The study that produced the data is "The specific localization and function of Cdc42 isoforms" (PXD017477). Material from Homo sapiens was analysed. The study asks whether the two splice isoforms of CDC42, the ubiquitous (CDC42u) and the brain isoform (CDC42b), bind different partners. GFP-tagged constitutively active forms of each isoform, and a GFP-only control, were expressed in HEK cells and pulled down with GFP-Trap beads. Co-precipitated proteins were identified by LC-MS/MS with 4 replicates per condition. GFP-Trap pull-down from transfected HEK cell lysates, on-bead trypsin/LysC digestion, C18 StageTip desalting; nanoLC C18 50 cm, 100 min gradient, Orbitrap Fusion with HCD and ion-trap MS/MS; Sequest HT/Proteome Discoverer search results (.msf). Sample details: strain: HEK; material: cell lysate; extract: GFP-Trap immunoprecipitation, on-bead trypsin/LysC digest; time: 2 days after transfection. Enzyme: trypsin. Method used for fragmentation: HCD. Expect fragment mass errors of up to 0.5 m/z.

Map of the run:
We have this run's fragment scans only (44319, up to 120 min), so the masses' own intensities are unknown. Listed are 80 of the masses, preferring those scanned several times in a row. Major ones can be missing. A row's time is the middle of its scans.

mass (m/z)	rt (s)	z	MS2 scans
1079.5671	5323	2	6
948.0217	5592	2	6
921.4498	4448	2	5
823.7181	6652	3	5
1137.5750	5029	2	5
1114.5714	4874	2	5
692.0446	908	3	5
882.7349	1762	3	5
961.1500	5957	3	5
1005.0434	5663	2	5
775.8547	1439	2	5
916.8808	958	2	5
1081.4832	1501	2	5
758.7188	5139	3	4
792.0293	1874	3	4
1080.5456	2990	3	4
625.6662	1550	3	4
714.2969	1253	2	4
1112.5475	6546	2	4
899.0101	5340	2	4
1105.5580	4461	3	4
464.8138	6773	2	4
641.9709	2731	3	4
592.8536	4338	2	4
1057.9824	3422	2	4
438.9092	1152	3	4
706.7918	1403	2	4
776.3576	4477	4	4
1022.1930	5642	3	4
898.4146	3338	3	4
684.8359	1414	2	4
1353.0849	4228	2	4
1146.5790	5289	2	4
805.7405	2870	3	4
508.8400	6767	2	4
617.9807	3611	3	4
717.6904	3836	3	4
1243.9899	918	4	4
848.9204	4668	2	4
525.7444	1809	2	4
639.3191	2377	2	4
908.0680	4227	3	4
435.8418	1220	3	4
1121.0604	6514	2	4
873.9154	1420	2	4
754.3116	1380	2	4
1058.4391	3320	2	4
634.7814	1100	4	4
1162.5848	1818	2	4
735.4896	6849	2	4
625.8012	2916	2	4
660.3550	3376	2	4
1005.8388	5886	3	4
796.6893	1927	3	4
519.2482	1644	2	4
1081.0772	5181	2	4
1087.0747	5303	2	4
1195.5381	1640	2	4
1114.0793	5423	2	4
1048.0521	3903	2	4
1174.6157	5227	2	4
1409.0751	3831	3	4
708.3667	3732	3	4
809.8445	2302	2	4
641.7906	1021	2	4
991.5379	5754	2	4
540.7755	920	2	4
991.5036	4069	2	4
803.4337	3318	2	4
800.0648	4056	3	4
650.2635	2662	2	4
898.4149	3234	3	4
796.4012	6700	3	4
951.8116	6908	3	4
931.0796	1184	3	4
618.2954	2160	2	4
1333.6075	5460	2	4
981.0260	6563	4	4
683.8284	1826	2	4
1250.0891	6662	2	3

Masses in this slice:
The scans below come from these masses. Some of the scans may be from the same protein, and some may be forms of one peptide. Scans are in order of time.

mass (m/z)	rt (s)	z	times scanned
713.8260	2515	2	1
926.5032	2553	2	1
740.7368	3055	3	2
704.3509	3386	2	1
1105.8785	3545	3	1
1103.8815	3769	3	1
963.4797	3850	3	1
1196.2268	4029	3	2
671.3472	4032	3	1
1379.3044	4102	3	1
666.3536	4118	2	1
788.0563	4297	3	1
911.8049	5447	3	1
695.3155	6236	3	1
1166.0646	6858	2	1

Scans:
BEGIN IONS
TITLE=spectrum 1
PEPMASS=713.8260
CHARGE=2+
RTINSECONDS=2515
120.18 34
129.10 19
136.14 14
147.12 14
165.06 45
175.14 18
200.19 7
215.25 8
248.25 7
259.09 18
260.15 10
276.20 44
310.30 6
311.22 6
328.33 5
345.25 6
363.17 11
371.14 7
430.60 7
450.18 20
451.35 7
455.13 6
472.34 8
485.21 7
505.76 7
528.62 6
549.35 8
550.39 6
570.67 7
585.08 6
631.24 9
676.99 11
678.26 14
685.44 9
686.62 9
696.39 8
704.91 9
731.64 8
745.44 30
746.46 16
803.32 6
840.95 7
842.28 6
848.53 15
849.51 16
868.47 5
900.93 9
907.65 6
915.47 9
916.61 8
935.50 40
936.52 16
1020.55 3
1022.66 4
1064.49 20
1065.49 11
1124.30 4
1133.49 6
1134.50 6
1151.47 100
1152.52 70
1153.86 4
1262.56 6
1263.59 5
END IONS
Fragment annotation: y1 (175.14) | y4 (450.18) | y5 (549.35) | y7 (745.44) | y8 (848.53) | y9 (935.50) | y10 (1064.49) | y11 (1151.47) | b2 (276.20) | b3 (363.17) | y11-H2O (1133.49) | y11-NH3 (1134.50) | y12-NH3 (1262.56) | b2-NH3 (259.09) | b3-H2O (345.25) | a2 (248.25) | p-H2O++ (704.91) | y4 M+1 (451.35) | y7 M+1 (746.46) | y9 M+1 (936.52) | y10 M+1 (1065.49) | y11 M+1 (1152.52) | y12-NH3 M+1 (1263.59)
Likeliest peptide: FQSESCPVVGMSR
P(correct): 90%
Alternative assignments: none in contention
From: Kinesin-like protein KIF1A (KIF1A, Q12756)

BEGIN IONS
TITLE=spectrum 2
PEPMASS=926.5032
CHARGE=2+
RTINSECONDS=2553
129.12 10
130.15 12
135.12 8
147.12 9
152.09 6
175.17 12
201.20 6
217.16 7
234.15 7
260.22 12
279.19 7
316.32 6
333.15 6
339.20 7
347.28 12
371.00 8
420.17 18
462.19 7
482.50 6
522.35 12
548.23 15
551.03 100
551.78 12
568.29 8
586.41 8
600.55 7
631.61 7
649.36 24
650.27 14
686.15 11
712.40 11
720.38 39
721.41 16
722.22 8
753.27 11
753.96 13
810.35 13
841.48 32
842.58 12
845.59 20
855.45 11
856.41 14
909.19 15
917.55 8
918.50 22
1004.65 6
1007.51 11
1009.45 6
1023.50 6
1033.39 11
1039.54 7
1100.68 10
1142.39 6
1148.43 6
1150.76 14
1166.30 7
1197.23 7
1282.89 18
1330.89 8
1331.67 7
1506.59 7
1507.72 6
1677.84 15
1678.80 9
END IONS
Fragment annotation: y1 (147.12) | y2 (234.15) | y3 (347.28) | y4 (462.19) | y9 (1007.51) | y12 (1330.89) | b4 (522.35) | b7 (845.59) | b11++ (631.61) | y1-H2O (129.12) | y1-NH3 (130.15) | y2-NH3 (217.16) | p-H2O++ (917.55)
Likeliest peptide: VREHPLLGPYVEDLSK
P(correct): 90%
Alternative assignments: none in contention
From: Kinesin-like protein KIF1A (KIF1A, Q12756) (or a close relative)

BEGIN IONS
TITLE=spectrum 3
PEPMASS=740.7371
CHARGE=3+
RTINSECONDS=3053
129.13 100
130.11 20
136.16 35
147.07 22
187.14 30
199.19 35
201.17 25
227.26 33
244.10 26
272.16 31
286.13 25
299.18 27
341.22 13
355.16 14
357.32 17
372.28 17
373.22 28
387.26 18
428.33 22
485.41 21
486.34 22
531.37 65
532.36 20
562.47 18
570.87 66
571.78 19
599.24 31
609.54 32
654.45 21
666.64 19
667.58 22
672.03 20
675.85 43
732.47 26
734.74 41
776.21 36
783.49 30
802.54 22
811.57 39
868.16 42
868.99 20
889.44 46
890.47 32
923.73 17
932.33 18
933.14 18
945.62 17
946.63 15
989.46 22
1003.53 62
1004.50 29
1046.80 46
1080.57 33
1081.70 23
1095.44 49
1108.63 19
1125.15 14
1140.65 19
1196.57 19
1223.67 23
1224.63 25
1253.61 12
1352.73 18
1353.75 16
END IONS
Fragment annotation: y5 (531.37) | y9 (889.44) | y10 (1003.53) | y11 (1140.65) | y11++ (570.87) | y12 (1253.61) | y13++ (675.85) | y15++ (776.21) | y16++ (811.57) | y17++ (868.16) | y18++ (932.33) | y19++ (989.46) | y20++ (1046.80) | b2 (244.10) | b3 (357.32) | b4 (486.34) | b5 (599.24) | b7 (783.49) | b10 (1080.57) | b11++ (609.54) | b12++ (666.64) | y18-H2O++ (923.73) | y8 or y16-H2O++ (802.54) | p-H2O+++ (734.74) | y5 M+1 (532.36) | y9 M+1 (890.47) | y10 M+1 (1004.50) | b10 M+1 (1081.70)
Likeliest peptide: KDLELALSPIHNSSALPTTGR
P(correct): 99%
Alternative assignments: none in contention
From: Serine/threonine-protein kinase greatwall (MASTL, Q96GX5)

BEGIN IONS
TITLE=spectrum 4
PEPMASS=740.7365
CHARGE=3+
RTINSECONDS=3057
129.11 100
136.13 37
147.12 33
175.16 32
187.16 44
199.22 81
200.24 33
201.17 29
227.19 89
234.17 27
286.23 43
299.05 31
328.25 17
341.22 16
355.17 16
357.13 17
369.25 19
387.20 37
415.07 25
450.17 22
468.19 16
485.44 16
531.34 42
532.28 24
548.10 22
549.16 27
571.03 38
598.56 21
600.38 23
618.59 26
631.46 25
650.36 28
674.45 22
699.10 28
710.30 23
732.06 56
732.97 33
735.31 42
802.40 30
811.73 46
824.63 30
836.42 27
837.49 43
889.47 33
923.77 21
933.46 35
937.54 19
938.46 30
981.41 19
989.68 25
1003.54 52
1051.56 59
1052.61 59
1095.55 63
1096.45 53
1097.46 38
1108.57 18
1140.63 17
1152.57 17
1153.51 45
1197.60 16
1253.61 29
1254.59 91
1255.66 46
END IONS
Same precursor as scan 3 and at about the same time. Shared peaks include scan 3's b3, y5, y9, y10, y11, y11++, y12 and y16++.
Fragment annotation: y1 (175.16) | y5 (531.34) | y8 (802.40) | y9 (889.47) | y10 (1003.54) | y11 (1140.63) | y11++ (571.03) | y12 (1253.61) | y16++ (811.73) | b3 (357.13) | b11-H2O++ (600.38) | b16-H2O++ (836.42) | b13++ or y14-H2O++ (710.30)
Likeliest peptide: KDLELALSPIHNSSALPTTGR
P(correct): 90%
Alternative assignments: none in contention
From: Serine/threonine-protein kinase greatwall (MASTL, Q96GX5)

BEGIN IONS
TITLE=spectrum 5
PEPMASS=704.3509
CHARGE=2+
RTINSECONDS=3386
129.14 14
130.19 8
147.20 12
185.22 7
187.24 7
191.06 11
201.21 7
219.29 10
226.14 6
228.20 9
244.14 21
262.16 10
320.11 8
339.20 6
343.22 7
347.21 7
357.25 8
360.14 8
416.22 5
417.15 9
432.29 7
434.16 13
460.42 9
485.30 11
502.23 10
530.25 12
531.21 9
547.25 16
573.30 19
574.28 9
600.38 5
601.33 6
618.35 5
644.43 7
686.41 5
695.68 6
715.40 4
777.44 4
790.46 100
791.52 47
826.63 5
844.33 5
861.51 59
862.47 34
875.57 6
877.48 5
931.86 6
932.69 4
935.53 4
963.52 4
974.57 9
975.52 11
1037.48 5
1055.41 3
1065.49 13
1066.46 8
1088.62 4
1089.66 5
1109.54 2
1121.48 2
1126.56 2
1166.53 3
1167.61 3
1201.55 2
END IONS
Fragment annotation: y1 (147.20) | y4 (432.29) | y6++ (347.21) | y7 (790.46) | y8 (861.51) | y9 (974.57) | y10 (1088.62) | b2 (191.06) | b3 (320.11) | b4 (434.16) | b5 (547.25) | b6 (618.35) | b7 (715.40) | y1-H2O (129.14) | b4-H2O (416.22) | b4-NH3 (417.15) | b5-NH3 (530.25) | b6-NH3 (601.33) | b8-H2O (844.33) | y7 M+1 (791.52)
Likeliest peptide: SCENLAPFNTALK
P(correct): 90%
Alternative assignments: none in contention
From: Aminoacyl tRNA synthase complex-interacting multifunctional protein 2 (AIMP2, Q13155)

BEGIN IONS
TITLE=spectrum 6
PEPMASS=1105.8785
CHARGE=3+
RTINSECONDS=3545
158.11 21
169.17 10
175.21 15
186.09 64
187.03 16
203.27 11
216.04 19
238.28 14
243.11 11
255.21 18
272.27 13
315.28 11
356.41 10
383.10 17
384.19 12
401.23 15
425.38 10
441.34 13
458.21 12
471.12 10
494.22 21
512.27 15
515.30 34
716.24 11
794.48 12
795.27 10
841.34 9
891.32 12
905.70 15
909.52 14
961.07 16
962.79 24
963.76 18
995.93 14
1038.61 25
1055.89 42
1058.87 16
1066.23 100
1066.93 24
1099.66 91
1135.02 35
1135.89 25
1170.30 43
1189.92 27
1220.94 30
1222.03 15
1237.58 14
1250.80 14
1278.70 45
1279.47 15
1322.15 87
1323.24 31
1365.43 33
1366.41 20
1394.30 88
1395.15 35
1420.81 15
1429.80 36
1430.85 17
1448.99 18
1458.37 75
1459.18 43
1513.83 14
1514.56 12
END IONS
Fragment annotation: y1 (175.21) | y4 (515.30) | y11 (1250.80) | y20++ (1055.89) | y21++ (1099.66) | y22++ (1135.02) | y23++ (1170.30) | y24++ (1220.94) | y25++ (1278.70) | y26++ (1322.15) | y27++ (1365.43) | y28++ (1394.30) | y29++ (1429.80) | y30++ (1458.37) | b2 (186.09) | b4 (401.23) | b5 (458.21) | b21++ (891.32) | b27++ (1237.58) | y29-H2O++ (1420.81) | b3-H2O (255.21) | b4-H2O (383.10) | b6-NH3 (512.27) | a2 or y1-NH3 (158.11)
Likeliest peptide: NASQGAGSSDTAASGESTGSGQ[+0.9840]RPPTIVLDLQVR
P(correct): 80%
Alternative assignments: none of these - 20%
From: E3 ubiquitin-protein ligase RLIM (RLIM, Q9NVW2), if the peptide is right

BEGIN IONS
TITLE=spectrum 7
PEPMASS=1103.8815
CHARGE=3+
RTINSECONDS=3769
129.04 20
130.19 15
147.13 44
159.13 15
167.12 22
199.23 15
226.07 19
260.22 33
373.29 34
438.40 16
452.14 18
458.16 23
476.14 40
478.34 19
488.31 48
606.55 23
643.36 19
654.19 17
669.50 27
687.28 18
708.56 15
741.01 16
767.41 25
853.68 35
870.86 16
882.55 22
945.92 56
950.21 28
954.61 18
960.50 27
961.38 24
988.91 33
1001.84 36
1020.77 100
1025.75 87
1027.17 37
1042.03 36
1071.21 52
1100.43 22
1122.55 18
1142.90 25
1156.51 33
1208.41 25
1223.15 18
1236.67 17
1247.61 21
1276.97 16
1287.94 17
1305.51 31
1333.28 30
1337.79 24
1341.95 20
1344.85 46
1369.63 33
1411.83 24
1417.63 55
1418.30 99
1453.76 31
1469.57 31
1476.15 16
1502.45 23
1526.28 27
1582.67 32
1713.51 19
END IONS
Fragment annotation: y1 (147.13) | y2 (260.22) | y3 (373.29) | y4 (488.31) | y12++ (708.56) | y18+++ (687.28) | y21++ (1208.41) | y22++ (1276.97) | y23++ (1305.51) | y25++ (1369.63) | y26++ (1417.63) | y26+++ (945.92) | y28+++ (1001.84) | y29+++ (1020.77) | b5 (476.14) | b12 (1122.55) | b27++ (1411.83) | b28++ (1469.57) | b30++ (1582.67) | y1-H2O (129.04) | b5-H2O (458.16) | b18-H2O++ (882.55)
Likeliest peptide: SYGPAPGAGHVQEESNLSLQALESRQDDILK
P(correct): 90%
Alternative assignments: none in contention
From: Aminoacyl tRNA synthase complex-interacting multifunctional protein 2 (AIMP2, Q13155)

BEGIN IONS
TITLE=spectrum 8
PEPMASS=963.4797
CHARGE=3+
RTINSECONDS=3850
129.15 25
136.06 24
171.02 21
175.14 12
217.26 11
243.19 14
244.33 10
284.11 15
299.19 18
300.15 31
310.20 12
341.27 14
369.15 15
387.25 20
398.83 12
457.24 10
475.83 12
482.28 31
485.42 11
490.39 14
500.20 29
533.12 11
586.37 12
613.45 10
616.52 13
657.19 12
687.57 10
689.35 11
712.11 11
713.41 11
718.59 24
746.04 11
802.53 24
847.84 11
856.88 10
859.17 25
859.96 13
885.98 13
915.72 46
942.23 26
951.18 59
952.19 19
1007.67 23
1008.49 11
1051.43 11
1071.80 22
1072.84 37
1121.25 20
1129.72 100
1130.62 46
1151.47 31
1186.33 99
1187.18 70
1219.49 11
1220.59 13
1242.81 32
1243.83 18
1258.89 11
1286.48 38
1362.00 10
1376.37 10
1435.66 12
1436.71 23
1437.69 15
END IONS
Fragment annotation: y1 (175.14) | y5 (689.35) | y10++ (616.52) | y14++ (802.53) | y15++ (859.17) | y16++ (915.72) | y18++ (1007.67) | y20++ (1129.72) | y21++ (1186.33) | y22++ (1242.81) | y23++ (1286.48) | b3-H2O (300.15) | b4-H2O (387.25) | b5-H2O (500.20) | y17++ or b18++ (951.18)
Likeliest peptide: ESTSLLDELALINNGSDKGNQQEKER
P(correct): 99%
Alternative assignments: none in contention
From: SEC14 domain and spectrin repeat-containing protein 1 (SESTD1, Q86VW0)

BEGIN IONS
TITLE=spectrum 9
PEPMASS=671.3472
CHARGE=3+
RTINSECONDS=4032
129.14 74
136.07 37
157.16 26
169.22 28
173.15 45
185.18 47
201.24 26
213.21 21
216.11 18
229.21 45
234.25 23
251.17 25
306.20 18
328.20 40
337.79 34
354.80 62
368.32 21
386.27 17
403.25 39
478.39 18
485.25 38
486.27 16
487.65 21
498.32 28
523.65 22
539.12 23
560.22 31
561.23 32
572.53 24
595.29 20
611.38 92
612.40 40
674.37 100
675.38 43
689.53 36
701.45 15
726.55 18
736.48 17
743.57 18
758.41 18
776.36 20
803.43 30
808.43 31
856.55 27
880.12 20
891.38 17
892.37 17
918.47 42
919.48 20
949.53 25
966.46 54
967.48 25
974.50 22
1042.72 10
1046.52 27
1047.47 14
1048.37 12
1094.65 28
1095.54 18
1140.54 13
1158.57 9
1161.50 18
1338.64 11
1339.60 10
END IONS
Fragment annotation: y4 (478.39) | y6 (674.37) | y6++ (337.79) | y7 (803.43) | y8 (966.46) | y9 (1094.65) | y12++ (701.45) | b4 (498.32) | b5 (611.38) | b5++ (306.20) | b6++ (354.80) | b7++ (403.25) | b8 (918.47) | b9 (1046.52) | b9++ (523.65) | b11 (1338.64) | y1-H2O (157.16) | immonium Y (136.07) | b5 M+1 (612.40) | y6 M+1 (675.38) | y8 M+1 (967.48) | b9 M+1 (1047.47) | y9 M+1 (1095.54) | b11 M+1 (1339.60)
Likeliest peptide: ERPDLPPIQYEPVLCSR
P(correct): 90%
Alternative assignments: none in contention
From: Protein transport protein Sec23A (SEC23A, Q15436)

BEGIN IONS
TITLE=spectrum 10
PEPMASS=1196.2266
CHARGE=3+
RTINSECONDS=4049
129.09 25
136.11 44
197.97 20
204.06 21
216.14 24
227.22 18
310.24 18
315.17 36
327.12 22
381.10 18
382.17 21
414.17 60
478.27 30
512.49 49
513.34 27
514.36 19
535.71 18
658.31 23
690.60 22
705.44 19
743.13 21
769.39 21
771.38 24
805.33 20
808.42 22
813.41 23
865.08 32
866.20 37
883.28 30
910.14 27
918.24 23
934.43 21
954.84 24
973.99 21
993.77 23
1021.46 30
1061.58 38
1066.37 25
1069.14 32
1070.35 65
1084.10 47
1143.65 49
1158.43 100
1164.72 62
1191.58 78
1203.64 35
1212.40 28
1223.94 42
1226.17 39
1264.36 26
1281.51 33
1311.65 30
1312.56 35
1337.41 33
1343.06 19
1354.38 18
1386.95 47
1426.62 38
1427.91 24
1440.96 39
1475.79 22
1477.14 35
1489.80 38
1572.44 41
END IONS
Fragment annotation: -
Likeliest peptide: no peptide assigned

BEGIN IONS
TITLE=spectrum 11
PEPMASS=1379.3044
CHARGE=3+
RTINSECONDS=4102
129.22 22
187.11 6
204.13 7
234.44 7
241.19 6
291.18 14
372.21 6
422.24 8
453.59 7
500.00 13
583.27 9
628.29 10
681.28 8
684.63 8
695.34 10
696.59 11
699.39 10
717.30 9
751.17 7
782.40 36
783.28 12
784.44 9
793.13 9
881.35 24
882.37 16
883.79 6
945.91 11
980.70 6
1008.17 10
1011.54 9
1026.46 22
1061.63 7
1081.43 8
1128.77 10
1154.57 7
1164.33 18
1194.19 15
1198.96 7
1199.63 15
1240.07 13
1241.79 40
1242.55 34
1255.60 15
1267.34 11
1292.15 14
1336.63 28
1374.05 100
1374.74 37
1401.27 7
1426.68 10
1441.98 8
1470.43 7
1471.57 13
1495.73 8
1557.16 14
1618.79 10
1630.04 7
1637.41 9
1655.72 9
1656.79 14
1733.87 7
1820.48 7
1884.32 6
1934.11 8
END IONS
Fragment annotation: y2 (204.13) | y3 (291.18) | y4 (422.24) | y7 (695.34) | y8 (782.40) | y9 (881.35) | y12 (1154.57) | y13 (1255.60) | y15 (1471.57) | y16 (1618.79) | y24++ (1241.79) | y28++ (1470.43) | y32++ (1655.72) | y38+++ (1336.63) | b4 (500.00) | b5 (628.29) | b6 (699.39) | b9 (1026.46) | b13 (1426.68) | y2-NH3 (187.11) | b6-H2O (681.28) | b16-H2O (1733.87) | b22-H2O++ (1194.19) | y8 M+1 (783.28) | y9 M+1 (882.37)
Likeliest peptide: ELKEQAQQAGLDDEVPHGQESDLFSETSSVVSGSEMSGK
P(correct): 99%
Alternative assignments: none in contention
From: Elongator complex protein 1 (ELP1, O95163)

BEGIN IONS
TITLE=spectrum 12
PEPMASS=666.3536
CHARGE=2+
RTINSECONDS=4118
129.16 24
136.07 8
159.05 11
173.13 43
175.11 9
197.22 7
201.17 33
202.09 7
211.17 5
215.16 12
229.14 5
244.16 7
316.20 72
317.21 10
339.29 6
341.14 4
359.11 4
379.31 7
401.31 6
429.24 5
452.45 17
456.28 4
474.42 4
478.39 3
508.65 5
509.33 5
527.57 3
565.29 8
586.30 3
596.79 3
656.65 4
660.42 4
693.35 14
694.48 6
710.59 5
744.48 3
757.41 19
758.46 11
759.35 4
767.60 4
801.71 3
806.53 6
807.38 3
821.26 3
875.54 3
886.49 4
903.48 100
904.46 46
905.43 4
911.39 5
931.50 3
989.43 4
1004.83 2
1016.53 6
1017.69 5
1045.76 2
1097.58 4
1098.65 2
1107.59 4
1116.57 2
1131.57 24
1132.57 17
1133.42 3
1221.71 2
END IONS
Fragment annotation: y1 (175.11) | y4 (478.39) | y5 (565.29) | y6 (693.35) | y7 (806.53) | y8 (903.48) | y8++ (452.45) | y9 (1016.53) | y10 (1131.57) | b2 (201.17) | b3 (316.20) | b4 (429.24) | y8-NH3 (886.49) | a2 (173.13) | a4 (401.31) | y6 M+1 (694.48) | y7 M+1 (807.38) | y8 M+1 (904.46) | y9 M+1 (1017.69) | y10 M+1 (1132.57)
Likeliest peptide: SIDLPIQSSLCR
P(correct): 90%
Alternative assignments: none in contention
From: Heat shock 70 kDa protein 4L (HSPA4L, O95757)

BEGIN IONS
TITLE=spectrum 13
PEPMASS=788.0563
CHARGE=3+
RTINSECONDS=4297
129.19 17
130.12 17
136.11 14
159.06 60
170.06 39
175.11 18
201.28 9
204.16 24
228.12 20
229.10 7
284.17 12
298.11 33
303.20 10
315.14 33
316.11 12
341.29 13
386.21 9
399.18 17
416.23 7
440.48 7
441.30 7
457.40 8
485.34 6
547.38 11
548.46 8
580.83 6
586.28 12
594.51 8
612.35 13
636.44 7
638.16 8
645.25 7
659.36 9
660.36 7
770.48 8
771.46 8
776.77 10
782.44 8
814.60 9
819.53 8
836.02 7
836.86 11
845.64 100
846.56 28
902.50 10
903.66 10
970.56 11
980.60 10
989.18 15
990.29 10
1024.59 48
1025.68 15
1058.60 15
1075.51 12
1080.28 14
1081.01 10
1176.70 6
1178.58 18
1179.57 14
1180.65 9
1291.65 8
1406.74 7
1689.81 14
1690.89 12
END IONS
Fragment annotation: y1 (175.11) | y2 (303.20) | y3 (416.23) | y4 (547.38) | y9 (1075.51) | y10 (1178.58) | y11 (1291.65) | y12 (1406.74) | y15 (1689.81) | y15++ (845.64) | y18++ (989.18) | y19++ (1024.59) | b2 (315.14) | b3 (386.21) | b7 (770.48) | y3-NH3 (399.18) | y9-NH3 (1058.60) | y10-H2O++ (580.83) | b2-NH3 (298.11) | a6 (645.25) | y15-NH3++ or y15-H2O++ (836.86) | immonium W (159.06) | y10 M+1 (1179.57) | y15 M+1 (1690.89)
Likeliest peptide: WQASSLPADDLCTENAIMLKR
P(correct): 90%
Alternative assignments: none in contention
From: Cytoplasmic dynein 1 heavy chain 1 (DYNC1H1, Q14204)

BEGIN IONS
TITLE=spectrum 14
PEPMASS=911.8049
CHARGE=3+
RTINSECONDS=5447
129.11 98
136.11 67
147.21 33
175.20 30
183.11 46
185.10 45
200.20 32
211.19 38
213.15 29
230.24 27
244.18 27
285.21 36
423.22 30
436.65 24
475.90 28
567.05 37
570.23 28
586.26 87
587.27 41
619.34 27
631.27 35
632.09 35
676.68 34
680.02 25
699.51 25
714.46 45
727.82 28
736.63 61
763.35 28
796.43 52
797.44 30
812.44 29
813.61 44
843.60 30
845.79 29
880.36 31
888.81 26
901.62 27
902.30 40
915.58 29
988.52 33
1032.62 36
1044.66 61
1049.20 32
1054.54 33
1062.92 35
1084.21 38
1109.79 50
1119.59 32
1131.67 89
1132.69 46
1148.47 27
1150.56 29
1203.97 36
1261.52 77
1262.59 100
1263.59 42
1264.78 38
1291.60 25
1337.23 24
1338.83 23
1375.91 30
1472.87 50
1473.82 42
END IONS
Fragment annotation: y1 (147.21) | y3 (423.22) | y4 (586.26) | y5 (699.51) | y6 (812.44) | y7 (915.58) | y8 (1044.66) | y9 (1131.67) | y10 (1262.59) | y11 (1375.91) | y12 (1472.87) | y20++ (1203.97) | b2 (230.24) | b11 (1261.52) | b11++ (631.27) | b12++ (680.02) | b13++ (736.63) | b15++ (845.79) | y1-H2O (129.11) | b2-NH3 (213.15) | immonium Y (136.11) | y4 M+1 (587.27) | y9 M+1 (1132.69) | y10 M+1 (1263.59) | y12 M+1 (1473.82)
Likeliest peptide: KTPHLVNLNEDPLMSECLLYYIK
P(correct): 90%
Alternative assignments: none in contention
From: Kinesin-like protein KIF1A (KIF1A, Q12756) (or a close relative)

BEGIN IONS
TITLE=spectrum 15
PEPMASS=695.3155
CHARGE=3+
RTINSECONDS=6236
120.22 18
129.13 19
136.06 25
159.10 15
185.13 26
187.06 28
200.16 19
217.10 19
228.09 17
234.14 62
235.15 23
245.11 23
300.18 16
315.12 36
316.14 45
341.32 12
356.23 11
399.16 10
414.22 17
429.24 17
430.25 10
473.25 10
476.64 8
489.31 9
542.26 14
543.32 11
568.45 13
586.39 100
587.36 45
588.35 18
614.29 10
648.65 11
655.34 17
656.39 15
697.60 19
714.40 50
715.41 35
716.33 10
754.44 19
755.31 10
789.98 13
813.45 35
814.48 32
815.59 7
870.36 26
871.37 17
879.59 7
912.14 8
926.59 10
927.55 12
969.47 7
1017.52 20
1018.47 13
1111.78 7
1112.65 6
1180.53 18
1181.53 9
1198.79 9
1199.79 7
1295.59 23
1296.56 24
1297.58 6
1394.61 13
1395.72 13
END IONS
Fragment annotation: y7 (870.36) | y8 (1017.52) | y9 (1180.53) | y10 (1295.59) | y10++ (648.65) | y11 (1394.61) | y12++ (754.44) | y13++ (789.98) | y15++ (912.14) | b16++ (969.47) | y1-H2O (129.13) | b2-NH3 (245.11) | a2 (234.14) | immonium F (120.22) | immonium Y (136.06) | y7 M+1 (871.37) | y8 M+1 (1018.47) | y9 M+1 (1181.53) | y11 M+1 (1395.72)
Likeliest peptide: NFDEALVDYFCDEFKTK
P(correct): 90%
Alternative assignments: none in contention
From: Heat shock 70 kDa protein 4L (HSPA4L, O95757)

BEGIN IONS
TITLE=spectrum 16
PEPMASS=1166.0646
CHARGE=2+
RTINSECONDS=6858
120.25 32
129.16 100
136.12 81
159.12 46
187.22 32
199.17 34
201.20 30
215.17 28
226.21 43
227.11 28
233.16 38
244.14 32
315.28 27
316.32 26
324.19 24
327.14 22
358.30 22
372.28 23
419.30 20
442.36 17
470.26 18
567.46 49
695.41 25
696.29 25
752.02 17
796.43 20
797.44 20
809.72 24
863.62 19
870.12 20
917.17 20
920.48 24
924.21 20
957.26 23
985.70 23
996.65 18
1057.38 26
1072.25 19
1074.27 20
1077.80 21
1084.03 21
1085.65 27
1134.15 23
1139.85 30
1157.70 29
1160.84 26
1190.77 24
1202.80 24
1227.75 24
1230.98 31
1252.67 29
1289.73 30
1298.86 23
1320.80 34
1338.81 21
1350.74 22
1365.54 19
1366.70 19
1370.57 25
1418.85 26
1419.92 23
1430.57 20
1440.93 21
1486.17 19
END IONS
Fragment annotation: -
Likeliest peptide: unknown

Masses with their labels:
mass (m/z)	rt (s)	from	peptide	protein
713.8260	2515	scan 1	FQSESCPVVGMSR	KIF1A
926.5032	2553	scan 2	VREHPLLGPYVEDLSK	KIF1A (or a close relative)
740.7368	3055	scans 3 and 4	KDLELALSPIHNSSALPTTGR	MASTL
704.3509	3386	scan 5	SCENLAPFNTALK	AIMP2
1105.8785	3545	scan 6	NASQGAGSSDTAASGESTGSGQ[+0.9840]RPPTIVLDLQVR (uncertain)	RLIM, if the peptide is right
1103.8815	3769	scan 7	SYGPAPGAGHVQEESNLSLQALESRQDDILK	AIMP2
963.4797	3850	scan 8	ESTSLLDELALINNGSDKGNQQEKER	SESTD1
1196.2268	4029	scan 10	not assigned	-
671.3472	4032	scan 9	ERPDLPPIQYEPVLCSR	SEC23A
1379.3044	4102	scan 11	ELKEQAQQAGLDDEVPHGQESDLFSETSSVVSGSEMSGK	ELP1
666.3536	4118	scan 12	SIDLPIQSSLCR	HSPA4L
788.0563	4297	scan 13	WQASSLPADDLCTENAIMLKR	DYNC1H1
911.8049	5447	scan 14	KTPHLVNLNEDPLMSECLLYYIK	KIF1A (or a close relative)
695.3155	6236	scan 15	NFDEALVDYFCDEFKTK	HSPA4L
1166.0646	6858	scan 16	not assigned	-

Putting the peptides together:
- Scans 1, 2 and 14: 3 peptides of Kinesin-like protein KIF1A (KIF1A, Q12756). These scans cover residues 168-183, 490-512 and 921-933 of its 1690 residues. 2 of the peptides could also come from a close relative.
- Scans 5 and 7: 2 peptides of Aminoacyl tRNA synthase complex-interacting multifunctional protein 2 (AIMP2, Q13155). These scans cover residues 34-64 and 305-317 of its 320 residues.
- Scans 12 and 15: 2 peptides of Heat shock 70 kDa protein 4L (HSPA4L, O95757). These scans cover residues 235-251 and 579-590 of its 839 residues.